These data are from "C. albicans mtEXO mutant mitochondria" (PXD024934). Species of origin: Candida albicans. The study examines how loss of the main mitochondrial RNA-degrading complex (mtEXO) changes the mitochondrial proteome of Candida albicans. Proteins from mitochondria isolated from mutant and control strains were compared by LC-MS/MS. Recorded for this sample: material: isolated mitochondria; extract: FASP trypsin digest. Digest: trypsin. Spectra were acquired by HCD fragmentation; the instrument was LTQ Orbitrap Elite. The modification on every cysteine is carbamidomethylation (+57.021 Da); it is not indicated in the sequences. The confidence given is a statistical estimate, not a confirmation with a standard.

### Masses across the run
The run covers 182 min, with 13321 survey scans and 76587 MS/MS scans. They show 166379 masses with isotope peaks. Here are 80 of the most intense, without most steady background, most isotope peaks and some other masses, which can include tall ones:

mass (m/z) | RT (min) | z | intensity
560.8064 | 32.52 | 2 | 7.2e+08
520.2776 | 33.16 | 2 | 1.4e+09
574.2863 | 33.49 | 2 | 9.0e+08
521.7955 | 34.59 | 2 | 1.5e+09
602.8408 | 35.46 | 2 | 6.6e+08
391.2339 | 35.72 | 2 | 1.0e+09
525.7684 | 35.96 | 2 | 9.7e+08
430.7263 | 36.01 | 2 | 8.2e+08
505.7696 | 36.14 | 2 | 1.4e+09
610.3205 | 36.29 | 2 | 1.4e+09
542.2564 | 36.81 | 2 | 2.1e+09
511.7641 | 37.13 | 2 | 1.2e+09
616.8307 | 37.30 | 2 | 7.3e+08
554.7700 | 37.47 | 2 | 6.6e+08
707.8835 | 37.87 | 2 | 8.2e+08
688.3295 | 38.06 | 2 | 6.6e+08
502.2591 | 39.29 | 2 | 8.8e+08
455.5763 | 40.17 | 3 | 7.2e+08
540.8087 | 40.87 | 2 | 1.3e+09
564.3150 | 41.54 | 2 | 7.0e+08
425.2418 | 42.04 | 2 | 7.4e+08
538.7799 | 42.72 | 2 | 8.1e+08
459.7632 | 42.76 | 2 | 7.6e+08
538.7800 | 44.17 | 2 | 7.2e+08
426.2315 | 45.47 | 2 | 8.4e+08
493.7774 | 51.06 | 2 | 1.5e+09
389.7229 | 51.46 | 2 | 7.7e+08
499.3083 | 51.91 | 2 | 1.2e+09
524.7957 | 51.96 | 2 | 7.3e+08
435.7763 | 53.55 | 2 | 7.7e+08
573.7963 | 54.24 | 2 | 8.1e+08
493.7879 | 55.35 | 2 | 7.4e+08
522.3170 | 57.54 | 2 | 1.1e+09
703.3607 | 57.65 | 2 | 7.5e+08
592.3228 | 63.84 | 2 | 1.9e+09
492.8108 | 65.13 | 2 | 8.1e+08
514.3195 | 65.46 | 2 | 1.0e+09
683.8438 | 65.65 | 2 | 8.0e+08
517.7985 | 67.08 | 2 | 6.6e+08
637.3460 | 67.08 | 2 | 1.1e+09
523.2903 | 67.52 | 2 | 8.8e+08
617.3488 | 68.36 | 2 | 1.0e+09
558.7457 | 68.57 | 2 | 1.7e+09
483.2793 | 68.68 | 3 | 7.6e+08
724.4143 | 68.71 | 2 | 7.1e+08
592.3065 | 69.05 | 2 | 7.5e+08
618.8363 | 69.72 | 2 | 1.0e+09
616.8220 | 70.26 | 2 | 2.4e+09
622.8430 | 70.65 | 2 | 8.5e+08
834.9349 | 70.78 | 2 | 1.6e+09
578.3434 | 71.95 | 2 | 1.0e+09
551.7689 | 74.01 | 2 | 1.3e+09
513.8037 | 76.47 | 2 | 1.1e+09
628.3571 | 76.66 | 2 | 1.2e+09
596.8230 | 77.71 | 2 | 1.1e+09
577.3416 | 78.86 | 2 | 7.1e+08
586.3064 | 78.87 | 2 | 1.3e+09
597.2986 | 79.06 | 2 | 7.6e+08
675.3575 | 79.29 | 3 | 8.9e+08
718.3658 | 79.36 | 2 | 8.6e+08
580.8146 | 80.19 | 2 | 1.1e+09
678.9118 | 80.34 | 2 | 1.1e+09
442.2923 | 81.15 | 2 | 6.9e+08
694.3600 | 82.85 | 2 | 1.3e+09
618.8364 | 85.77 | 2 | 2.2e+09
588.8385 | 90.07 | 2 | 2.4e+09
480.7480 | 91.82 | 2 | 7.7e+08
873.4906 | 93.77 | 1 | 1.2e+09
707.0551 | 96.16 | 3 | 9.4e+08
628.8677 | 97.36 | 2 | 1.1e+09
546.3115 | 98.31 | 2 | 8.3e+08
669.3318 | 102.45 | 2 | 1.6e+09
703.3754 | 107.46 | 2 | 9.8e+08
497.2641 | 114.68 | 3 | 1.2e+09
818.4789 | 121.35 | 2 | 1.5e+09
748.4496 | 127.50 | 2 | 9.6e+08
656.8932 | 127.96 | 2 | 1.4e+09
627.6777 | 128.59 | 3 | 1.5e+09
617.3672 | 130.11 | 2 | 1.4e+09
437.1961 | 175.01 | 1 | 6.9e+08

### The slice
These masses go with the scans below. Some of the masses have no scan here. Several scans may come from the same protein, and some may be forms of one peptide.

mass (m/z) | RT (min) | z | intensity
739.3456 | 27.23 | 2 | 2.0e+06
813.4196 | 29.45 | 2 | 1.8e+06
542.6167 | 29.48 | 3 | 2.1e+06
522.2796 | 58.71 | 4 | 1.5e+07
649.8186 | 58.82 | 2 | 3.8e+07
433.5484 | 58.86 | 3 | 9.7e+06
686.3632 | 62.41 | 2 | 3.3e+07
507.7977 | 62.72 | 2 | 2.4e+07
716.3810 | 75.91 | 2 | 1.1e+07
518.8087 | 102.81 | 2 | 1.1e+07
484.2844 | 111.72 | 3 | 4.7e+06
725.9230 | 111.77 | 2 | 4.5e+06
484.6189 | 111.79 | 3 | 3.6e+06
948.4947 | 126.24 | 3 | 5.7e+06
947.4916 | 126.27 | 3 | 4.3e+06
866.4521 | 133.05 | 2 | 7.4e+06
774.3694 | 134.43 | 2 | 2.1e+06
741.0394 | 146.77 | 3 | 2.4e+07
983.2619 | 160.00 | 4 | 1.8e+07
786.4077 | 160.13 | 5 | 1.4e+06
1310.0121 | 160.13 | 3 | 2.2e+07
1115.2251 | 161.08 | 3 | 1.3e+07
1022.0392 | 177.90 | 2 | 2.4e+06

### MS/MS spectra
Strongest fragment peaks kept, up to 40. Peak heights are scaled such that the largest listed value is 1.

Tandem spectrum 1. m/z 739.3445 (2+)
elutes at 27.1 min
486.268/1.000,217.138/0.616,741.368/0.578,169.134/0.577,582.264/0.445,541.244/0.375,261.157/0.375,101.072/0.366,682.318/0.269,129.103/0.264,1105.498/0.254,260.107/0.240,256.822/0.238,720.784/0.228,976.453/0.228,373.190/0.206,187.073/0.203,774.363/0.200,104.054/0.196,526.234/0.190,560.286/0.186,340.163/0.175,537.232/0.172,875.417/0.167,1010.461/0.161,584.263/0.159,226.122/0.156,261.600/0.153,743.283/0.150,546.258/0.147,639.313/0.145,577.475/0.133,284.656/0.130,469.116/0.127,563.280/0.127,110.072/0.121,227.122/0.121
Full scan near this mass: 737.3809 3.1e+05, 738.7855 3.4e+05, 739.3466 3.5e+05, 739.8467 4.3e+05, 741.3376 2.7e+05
Peaks accounted for:
y_2 +NK 261.157
y_4 +PQ 486.268
y_6 +CQ 774.363
y_7 +T 875.417
y_8 +T 976.453
y_9 +E 1105.498
b_3 +IMQ 373.190
y_1-H2O 129.103
b_2-H2O 227.122
a_2 217.138
int. PQN 340.163
Imm-Q 101.072
Imm-M 104.054
Candidate peptides:
1. IMQETTCQPQNK (0.99)
Source protein: Mannan endo-1,6-alpha-mannosidase DFG5 (DFG5, Q5ACZ2)

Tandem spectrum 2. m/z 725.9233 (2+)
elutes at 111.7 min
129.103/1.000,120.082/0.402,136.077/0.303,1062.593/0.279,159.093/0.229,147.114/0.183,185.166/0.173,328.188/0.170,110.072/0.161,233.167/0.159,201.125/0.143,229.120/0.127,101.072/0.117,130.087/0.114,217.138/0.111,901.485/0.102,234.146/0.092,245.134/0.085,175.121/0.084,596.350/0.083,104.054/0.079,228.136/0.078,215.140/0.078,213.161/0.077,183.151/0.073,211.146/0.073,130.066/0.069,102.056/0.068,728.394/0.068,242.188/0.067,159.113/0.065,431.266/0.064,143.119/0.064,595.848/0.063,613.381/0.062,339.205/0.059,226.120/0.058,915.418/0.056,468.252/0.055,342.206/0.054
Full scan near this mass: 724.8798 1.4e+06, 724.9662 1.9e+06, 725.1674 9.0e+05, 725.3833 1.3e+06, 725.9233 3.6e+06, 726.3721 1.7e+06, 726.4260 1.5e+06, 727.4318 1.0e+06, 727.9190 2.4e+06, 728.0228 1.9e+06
Peaks accounted for:
y_1 +K 147.114
y_2 +S 234.146
y_9 1062.593
y_10++ +K 595.848
y_1-H2O 129.103
y_1-NH3 130.087
a_2 233.167
int. PLQ 339.205
int. PLQEFL 728.394
Imm-Q 101.072
Imm-E 102.056
Imm-F 120.082
y_10++ isotope 596.350
Candidate peptides:
1. FLKPLQEFLTSK (0.90)
Source protein: Nicotinamide-nucleotide adenylyltransferase (CAALFM_C113270WA, Q5AL24)

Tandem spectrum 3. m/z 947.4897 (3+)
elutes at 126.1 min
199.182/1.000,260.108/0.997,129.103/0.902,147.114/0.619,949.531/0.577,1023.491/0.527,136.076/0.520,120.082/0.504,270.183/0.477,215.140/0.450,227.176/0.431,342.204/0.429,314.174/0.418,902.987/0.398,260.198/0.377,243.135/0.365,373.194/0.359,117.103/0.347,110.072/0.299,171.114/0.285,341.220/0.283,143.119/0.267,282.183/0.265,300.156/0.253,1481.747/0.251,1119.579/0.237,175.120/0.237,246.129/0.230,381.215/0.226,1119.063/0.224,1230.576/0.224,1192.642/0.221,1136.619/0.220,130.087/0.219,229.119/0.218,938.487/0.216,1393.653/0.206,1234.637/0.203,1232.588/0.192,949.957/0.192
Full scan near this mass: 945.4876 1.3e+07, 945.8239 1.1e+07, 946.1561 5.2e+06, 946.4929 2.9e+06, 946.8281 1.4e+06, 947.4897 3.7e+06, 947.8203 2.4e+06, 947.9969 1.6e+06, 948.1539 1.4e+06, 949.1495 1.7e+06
Peaks accounted for:
y_1 +K 147.114
y_16++ 902.987
y_22++ 1234.637
b_2 +VC 260.108
b_3 +I 373.194
b_11 1230.576
y_1-H2O 129.103
y_1-NH3 130.087
int. ILD 342.204
Imm-H 110.072
Imm-F 120.082
Imm-Y 136.076
Candidate peptides:
1. VCILDSSFNPPHLGHYALIEESLTK (0.60)
Source protein: Nicotinamide-nucleotide adenylyltransferase (CAALFM_C113270WA, Q5AL24), if the peptide is right

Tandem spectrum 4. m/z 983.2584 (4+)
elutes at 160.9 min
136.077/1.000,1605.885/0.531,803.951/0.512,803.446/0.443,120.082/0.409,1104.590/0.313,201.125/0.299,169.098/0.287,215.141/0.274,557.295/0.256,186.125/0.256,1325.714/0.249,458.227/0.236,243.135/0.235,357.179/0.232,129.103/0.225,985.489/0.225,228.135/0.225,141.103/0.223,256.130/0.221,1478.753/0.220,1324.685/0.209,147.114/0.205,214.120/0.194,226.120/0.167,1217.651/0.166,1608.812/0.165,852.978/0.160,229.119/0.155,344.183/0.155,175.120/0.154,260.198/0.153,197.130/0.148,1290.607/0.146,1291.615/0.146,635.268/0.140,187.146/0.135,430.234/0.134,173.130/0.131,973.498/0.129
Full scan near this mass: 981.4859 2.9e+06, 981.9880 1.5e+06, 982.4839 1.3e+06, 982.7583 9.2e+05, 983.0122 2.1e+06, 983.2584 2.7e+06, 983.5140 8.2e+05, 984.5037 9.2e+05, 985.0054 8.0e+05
Peaks accounted for:
y_1 +K 147.114
y_2 +L 260.198
y_3++ +L 187.146
y_14 1605.885
y_14++ 803.446
y_15++ +V 852.978
b_5 458.227
b_6 +V 557.295
y_1-H2O 129.103
a_5 430.234
int. PA-CO 141.103
int. PA 169.098
int. VT-CO 173.130
int. VP 197.130
int. VT 201.125
int. TI 215.141
int. DL 229.119
int. IE 243.135
int. PAS 256.130
int. TIE 344.183
int. PASSYE 635.268
Imm-F 120.082
Imm-Y 136.077
y_14++ isotope 803.951
Candidate peptides:
1. AASDLVTIELPASSYEGYN(deam)LEVPALSFETEKETLLK with an M+1 precursor (0.35)
2. AASDLVTIELPASSYEGYNLEVPALSFETEKETLLK with an M+2 precursor (0.25)
Deamidation and a 13C precursor both add about 1 Da.
Source protein: Pyruvate dehydrogenase E1 component subunit alpha (PDA1, Q5A0Z9), if the peptide is right

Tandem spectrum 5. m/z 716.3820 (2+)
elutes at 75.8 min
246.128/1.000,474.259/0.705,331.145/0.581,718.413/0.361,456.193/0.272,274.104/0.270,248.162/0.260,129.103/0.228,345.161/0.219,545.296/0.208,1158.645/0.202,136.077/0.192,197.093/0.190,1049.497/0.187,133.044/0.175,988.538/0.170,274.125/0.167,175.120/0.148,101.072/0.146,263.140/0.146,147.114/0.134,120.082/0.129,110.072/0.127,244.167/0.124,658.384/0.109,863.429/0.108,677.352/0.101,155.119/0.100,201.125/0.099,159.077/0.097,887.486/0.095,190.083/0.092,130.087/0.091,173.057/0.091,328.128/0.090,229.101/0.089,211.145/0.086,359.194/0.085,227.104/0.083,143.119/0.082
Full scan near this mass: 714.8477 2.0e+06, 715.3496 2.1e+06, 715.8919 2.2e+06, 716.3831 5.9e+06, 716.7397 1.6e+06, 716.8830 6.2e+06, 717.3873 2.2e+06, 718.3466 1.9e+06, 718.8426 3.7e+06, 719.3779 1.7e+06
Peaks accounted for:
y_1 +K 147.114
y_2 +T 248.162
y_4 +PE 474.259
y_5 +A 545.296
y_6 +L 658.384
y_8 +TQ 887.486
y_9 +T 988.538
y_11 +GL 1158.645
b_2 +CL 274.125
b_3 +G 331.145
y_1-H2O 129.103
y_1-NH3 130.087
y_3-H2O 359.194
a_1 133.044
a_2 246.128
int. PE 227.104
Imm-Q 101.072
Candidate peptides:
1. CLGLTTQLAPETK (0.99)
Source protein: Mannan endo-1,6-alpha-mannosidase DFG5 (DFG5, Q5ACZ2)

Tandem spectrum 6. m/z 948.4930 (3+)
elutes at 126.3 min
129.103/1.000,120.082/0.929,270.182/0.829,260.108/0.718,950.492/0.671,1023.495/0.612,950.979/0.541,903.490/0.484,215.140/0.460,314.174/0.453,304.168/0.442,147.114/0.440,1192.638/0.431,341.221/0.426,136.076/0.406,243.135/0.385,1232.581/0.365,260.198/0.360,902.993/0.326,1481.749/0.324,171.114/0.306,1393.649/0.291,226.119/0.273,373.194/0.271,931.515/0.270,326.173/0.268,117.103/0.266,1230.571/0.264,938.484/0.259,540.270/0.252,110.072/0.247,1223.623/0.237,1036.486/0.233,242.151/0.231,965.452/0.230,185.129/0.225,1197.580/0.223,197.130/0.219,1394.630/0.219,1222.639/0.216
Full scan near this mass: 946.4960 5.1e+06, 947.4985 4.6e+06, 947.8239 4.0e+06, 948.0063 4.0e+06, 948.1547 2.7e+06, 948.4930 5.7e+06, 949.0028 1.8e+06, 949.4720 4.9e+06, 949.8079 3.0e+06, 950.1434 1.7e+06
Peaks accounted for:
y_1 +K 147.114
y_16++ 902.993
b_2 +VC 260.108
b_3 +I 373.194
b_9 1036.486
y_1-H2O 129.103
Imm-H 110.072
Imm-F 120.082
Imm-Y 136.076
y_16++ isotope 903.490
Candidate peptides:
1. VCILDSSFNPPHLGHYALIEESLTK with an M+3 precursor (0.60)
Source protein: Nicotinamide-nucleotide adenylyltransferase (CAALFM_C113270WA, Q5AL24), if the peptide is right

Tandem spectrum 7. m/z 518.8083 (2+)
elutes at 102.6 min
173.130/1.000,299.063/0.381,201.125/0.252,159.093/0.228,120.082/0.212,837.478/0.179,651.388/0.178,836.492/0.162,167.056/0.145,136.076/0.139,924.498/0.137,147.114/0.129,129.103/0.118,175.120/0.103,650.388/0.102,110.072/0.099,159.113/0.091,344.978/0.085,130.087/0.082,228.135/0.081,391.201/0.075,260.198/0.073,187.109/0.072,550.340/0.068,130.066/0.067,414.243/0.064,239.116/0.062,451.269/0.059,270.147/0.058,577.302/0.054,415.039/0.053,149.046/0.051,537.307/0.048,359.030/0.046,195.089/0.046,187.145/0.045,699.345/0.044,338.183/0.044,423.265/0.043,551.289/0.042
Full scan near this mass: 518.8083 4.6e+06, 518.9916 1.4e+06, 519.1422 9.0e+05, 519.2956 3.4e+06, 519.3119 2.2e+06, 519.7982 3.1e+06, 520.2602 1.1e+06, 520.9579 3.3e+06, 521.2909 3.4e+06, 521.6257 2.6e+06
Peaks accounted for:
y_1 +K 147.114
y_2 +I 260.198
y_3 +Y 423.265
y_4 +N 537.307
y_5 +L 650.388
y_7 +SV 836.492
b_2 +SL 201.125
y_1-H2O 129.103
y_1-NH3 130.087
b_3-H2O 270.147
a_2 173.130
int. SV-CO 159.113
int. SV 187.109
int. LN 228.135
int. LNY 391.201
Imm-Y 136.076
Candidate peptides:
1. SLSVLNYIK (0.99)
Source protein: Nicotinamide-nucleotide adenylyltransferase (CAALFM_C113270WA, Q5AL24)

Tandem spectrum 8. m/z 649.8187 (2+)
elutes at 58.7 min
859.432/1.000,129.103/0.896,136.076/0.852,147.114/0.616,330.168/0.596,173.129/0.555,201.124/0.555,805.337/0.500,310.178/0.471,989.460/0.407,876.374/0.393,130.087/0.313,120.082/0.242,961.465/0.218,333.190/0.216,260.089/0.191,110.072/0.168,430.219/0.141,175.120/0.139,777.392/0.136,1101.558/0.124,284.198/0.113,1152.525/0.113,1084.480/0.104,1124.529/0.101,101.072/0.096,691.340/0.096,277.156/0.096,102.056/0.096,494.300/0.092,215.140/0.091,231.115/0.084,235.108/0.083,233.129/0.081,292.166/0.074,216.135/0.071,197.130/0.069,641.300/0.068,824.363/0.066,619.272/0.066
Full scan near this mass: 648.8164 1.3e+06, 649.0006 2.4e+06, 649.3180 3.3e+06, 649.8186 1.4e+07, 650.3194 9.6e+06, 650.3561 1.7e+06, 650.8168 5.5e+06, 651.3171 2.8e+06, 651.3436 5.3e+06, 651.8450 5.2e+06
Peaks accounted for:
y_1 +K 147.114
y_2 +Y 310.178
y_4 +AL 494.300
b_5 619.272
b_7 +AD 805.337
b_8 +A 876.374
b_9 +L 989.460
b_10 +Y 1152.525
y_1-H2O 129.103
y_1-NH3 130.087
y_2-H2O 292.166
a_9 961.465
a_10 1124.529
precursor-NH3++ 641.300
Imm-E 102.056
Imm-Y 136.076
Candidate peptides:
1. RMEMAADALYK (0.99)
Source protein: Pyruvate dehydrogenase E1 component subunit alpha (PDA1, Q5A0Z9)

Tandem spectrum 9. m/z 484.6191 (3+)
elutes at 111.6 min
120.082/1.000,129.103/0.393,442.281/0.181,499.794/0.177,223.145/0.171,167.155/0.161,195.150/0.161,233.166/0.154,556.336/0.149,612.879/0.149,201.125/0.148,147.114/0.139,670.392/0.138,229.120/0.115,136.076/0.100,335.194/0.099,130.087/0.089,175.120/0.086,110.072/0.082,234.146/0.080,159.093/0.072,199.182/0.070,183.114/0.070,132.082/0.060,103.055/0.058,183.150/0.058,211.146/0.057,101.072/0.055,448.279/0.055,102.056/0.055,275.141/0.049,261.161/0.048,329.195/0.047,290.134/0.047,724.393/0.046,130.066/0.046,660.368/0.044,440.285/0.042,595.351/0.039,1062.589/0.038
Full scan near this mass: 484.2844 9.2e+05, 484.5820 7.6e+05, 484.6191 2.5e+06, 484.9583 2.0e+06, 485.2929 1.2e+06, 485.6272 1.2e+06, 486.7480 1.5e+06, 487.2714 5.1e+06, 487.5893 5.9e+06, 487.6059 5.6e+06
Peaks accounted for:
y_1 +K 147.114
y_2 +S 234.146
y_3 +T 335.194
y_4 +L 448.279
y_5 +F 595.351
y_6 +E 724.393
y_9 +PLQ 1062.589
b_2 +FL 261.161
y_1-H2O 129.103
y_1-NH3 130.087
a_2 233.166
Imm-Q 101.072
Imm-E 102.056
Imm-F 120.082
Candidate peptides:
1. FLKPLQEFLTSK with an M+1 precursor (0.99)
Source protein: Nicotinamide-nucleotide adenylyltransferase (CAALFM_C113270WA, Q5AL24)

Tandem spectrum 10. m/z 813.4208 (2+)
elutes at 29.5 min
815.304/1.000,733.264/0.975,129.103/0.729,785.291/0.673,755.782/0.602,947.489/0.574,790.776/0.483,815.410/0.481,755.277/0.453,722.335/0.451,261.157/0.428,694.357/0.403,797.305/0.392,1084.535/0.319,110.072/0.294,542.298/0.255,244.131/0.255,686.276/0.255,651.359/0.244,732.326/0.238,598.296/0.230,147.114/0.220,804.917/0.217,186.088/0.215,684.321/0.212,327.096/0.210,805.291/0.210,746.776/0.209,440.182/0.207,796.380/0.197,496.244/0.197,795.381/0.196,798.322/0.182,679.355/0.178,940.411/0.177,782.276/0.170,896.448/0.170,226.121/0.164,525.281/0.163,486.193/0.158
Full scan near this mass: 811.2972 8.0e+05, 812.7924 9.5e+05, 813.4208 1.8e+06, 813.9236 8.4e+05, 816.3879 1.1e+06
Peaks accounted for:
y_1 +K 147.114
y_4 +SFD 496.244
y_6 +PE 722.335
y_8 +PK 947.489
y_9 +H 1084.535
b_2 +NA 186.088
b_5 +DKL 542.298
b_6 +H 679.355
y_1-H2O 129.103
y_2-H2O 244.131
a_6 651.359
precursor-NH3++ 804.917
Imm-H 110.072
Candidate peptides:
1. NADKLHPKPESFDK (0.90)
Source protein: Nicotinamide-nucleotide adenylyltransferase (CAALFM_C113270WA, Q5AL24)

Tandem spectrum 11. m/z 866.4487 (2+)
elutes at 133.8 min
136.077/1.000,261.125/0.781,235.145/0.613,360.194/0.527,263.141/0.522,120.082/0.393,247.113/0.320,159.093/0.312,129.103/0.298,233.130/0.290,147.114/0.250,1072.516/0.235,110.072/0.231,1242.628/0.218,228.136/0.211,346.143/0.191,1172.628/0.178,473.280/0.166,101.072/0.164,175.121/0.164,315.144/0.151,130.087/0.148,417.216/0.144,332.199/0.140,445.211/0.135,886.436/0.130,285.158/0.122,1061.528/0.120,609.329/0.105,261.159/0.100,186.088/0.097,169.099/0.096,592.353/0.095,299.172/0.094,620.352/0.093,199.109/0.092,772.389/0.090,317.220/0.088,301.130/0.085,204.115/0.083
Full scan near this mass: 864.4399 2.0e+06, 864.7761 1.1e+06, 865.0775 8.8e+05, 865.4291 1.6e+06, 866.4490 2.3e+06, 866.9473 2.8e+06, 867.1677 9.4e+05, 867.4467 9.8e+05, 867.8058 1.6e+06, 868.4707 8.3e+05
Peaks accounted for:
y_1 +K 147.114
y_3 +GL 317.220
y_5 +YE 609.329
y_6 +Y 772.389
y_7 +N 886.436
y_8 +W 1072.516
y_10 +GI 1242.628
b_2 +YV 263.141
y_1-H2O 129.103
y_1-NH3 130.087
a_2 235.145
int. QG 186.088
int. VQ 228.136
int. VQG 285.158
int. QGI 299.172
int. WN 301.130
Imm-Q 101.072
Imm-Y 136.077
Imm-W 159.093
Candidate peptides:
1. YVVQGIWNYYEGLK (0.99)
Source protein: Mannan endo-1,6-alpha-mannosidase DFG5 (DFG5, Q5ACZ2)

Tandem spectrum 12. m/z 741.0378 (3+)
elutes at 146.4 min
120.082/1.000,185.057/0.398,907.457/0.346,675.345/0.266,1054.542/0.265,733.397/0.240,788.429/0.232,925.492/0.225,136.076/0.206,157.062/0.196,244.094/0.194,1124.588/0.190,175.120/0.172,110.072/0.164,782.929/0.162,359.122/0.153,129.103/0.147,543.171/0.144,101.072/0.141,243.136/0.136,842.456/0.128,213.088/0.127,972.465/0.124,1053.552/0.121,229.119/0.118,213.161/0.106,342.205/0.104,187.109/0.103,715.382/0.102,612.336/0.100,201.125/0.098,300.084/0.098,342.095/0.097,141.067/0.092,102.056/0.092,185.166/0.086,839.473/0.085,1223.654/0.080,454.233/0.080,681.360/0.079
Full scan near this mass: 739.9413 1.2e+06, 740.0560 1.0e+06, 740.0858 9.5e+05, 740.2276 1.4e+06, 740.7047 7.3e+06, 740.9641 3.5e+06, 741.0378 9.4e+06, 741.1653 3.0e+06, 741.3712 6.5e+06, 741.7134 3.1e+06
Peaks accounted for: none made
Candidate peptides: none found

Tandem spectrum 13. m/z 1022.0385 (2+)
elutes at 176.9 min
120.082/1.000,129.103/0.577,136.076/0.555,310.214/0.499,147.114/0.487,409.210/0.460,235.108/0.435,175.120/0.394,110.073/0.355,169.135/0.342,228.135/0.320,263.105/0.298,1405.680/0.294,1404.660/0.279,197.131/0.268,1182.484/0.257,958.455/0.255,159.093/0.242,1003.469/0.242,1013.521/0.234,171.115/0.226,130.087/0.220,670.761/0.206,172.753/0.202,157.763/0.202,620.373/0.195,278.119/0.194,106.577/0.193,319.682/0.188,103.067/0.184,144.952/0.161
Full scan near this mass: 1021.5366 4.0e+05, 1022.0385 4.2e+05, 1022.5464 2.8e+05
Peaks accounted for: none made
Candidate peptides: none found

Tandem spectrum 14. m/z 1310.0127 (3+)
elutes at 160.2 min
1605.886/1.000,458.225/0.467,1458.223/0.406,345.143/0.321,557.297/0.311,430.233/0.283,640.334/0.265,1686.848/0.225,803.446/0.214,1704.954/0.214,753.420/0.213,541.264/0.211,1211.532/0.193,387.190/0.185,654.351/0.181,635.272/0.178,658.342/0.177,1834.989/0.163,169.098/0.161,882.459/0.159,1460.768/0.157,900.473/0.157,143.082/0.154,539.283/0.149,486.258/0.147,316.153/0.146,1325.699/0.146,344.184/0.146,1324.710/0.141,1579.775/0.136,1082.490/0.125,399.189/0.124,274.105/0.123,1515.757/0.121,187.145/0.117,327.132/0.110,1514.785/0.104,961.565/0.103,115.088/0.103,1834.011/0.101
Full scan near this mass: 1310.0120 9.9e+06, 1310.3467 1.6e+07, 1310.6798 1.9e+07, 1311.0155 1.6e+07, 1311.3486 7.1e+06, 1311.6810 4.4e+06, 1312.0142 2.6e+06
Peaks accounted for:
y_3++ +LLK 187.145
y_8 961.565
y_11 +SFE 1324.710
y_14 +PAL 1605.886
y_14++ 803.446
y_15 +V 1704.954
y_16 +E 1834.011
y_27++ 1514.785
b_2 +AA 143.082
b_4 +SD 345.143
b_5 +L 458.225
b_6 +V 557.297
b_7 +T 658.342
b_9 +IE 900.473
y_11-NH3++ 654.351
b_4-H2O 327.132
b_6-H2O 539.283
b_7-H2O 640.334
b_8-H2O 753.420
b_9-H2O 882.459
b_17-H2O 1686.848
a_2 115.088
a_5 430.233
int. PA 169.098
int. ASD 274.105
int. SDL 316.153
int. TIE 344.184
int. EKE 387.190
int. PASSYE 635.272
Candidate peptides:
1. AASDLVTIELPASSYEGYNLEVPALSFETEKETLLK (0.90)
Source protein: Pyruvate dehydrogenase E1 component subunit alpha (PDA1, Q5A0Z9)

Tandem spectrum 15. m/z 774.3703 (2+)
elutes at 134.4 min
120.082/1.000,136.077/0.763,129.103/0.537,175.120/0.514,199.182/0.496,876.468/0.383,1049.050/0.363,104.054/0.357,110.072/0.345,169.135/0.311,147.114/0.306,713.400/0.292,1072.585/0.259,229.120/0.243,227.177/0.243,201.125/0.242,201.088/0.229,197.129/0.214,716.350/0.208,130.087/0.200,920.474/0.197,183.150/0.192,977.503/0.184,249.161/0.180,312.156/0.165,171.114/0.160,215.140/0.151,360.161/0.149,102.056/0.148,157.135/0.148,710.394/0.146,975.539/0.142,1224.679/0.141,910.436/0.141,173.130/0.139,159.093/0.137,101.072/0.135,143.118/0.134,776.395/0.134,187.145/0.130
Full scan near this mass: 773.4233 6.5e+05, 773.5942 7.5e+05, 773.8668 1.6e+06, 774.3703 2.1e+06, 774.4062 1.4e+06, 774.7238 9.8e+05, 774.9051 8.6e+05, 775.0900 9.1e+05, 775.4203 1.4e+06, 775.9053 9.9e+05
Peaks accounted for: none made
Candidate peptides: unknown

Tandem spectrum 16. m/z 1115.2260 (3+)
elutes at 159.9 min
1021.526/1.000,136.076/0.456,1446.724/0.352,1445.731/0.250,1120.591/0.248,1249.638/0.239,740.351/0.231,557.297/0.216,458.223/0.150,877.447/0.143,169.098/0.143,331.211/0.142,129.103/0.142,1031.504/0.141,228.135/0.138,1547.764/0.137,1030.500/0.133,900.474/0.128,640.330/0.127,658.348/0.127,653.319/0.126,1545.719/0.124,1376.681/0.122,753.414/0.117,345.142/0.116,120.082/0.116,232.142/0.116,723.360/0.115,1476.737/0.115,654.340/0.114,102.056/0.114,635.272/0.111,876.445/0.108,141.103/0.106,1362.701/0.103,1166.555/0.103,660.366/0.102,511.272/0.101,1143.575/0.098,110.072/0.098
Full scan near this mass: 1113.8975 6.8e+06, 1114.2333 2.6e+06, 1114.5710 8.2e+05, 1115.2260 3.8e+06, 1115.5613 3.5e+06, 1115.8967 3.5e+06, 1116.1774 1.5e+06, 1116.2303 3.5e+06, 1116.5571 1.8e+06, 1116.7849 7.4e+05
Relative to scan 14, the neutral mass is about 584.36 Da lighter. Shared peaks include scan 14's b_4, b_5, b_6, b_7 and b_9. Shifted by that mass, divided by the ion's charge: that scan's y_11 to 740.351 (y_6 here), y_14 to 1021.526 (y_9 here), y_14++ to 511.272 (y_9++ here), y_15 to 1120.591 (y_10 here), y_16 to 1249.638 (y_11 here).
Peaks accounted for:
y_5 653.319
y_6 +S 740.351
y_9 +PAL 1021.526
y_9++ 511.272
y_10 +V 1120.591
y_11 +E 1249.638
b_4 345.142
b_5 +L 458.223
b_6 +V 557.297
b_7 +T 658.348
b_9 +IE 900.474
y_1-H2O 129.103
b_7-H2O 640.330
b_8-H2O 753.414
int. PA-CO 141.103
int. PA 169.098
int. NL 228.135
int. PASSYE 635.272
Imm-E 102.056
Imm-F 120.082
Imm-Y 136.076
Candidate peptides:
1. AASDLVTIELPASSYEGYNLEVPALSFETEK (0.90)
Source protein: Pyruvate dehydrogenase E1 component subunit alpha (PDA1, Q5A0Z9)

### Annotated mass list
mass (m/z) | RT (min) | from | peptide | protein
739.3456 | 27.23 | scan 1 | IMQETTCQPQNK | DFG5
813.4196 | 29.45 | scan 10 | NADKLHPKPESFDK | Nicotinamide-nucleotide adenylyltransferase (Q5AL24)
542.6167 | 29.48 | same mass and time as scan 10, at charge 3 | NADKLHPKPESFDK | Nicotinamide-nucleotide adenylyltransferase (Q5AL24)
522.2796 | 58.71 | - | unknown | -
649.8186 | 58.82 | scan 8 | RMEMAADALYK | PDA1
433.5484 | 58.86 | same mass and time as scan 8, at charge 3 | RMEMAADALYK | PDA1
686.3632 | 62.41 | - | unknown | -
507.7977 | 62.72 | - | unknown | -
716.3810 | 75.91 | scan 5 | CLGLTTQLAPETK | DFG5
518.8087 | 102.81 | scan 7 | SLSVLNYIK | Nicotinamide-nucleotide adenylyltransferase (Q5AL24)
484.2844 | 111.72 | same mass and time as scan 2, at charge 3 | FLKPLQEFLTSK | Nicotinamide-nucleotide adenylyltransferase (Q5AL24)
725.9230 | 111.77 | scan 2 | FLKPLQEFLTSK | Nicotinamide-nucleotide adenylyltransferase (Q5AL24)
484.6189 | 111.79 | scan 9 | FLKPLQEFLTSK with an M+1 precursor | Nicotinamide-nucleotide adenylyltransferase (Q5AL24)
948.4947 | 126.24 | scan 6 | VCILDSSFNPPHLGHYALIEESLTK with an M+3 precursor (uncertain) | Nicotinamide-nucleotide adenylyltransferase (Q5AL24), if the peptide is right
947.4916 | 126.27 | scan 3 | VCILDSSFNPPHLGHYALIEESLTK (uncertain) | Nicotinamide-nucleotide adenylyltransferase (Q5AL24), if the peptide is right
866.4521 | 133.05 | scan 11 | YVVQGIWNYYEGLK | DFG5
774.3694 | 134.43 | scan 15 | unknown | -
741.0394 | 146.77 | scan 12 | unknown | -
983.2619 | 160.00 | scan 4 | AASDLVTIELPASSYEGYN(deam)LEVPALSFETEKETLLK with an M+1 precursor (only a guess) | PDA1, if the peptide is right
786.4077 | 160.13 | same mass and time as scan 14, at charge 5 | AASDLVTIELPASSYEGYNLEVPALSFETEKETLLK | PDA1
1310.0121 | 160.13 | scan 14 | AASDLVTIELPASSYEGYNLEVPALSFETEKETLLK | PDA1
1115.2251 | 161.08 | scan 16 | AASDLVTIELPASSYEGYNLEVPALSFETEK | PDA1
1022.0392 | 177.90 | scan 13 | unknown | -

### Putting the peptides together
- Scans 1, 5 and 11: 3 peptides of Mannan endo-1,6-alpha-mannosidase DFG5 (DFG5, Q5ACZ2). These scans cover residues 38-51, 295-306 and 321-333 of its 451 residues.
- Scans 2, 7, 9 and 10: 3 peptides of Nicotinamide-nucleotide adenylyltransferase (CAALFM_C113270WA, Q5AL24). These scans cover residues 6-17, 87-100 and 134-142 of its 298 residues. Scans 3 and 6 may belong here too.
- Scans 8, 14 and 16: 3 peptides of Pyruvate dehydrogenase E1 component subunit alpha (PDA1, Q5A0Z9). These scans cover residues 28-63 and 73-83 of its 401 residues. Scan 4 may belong here too.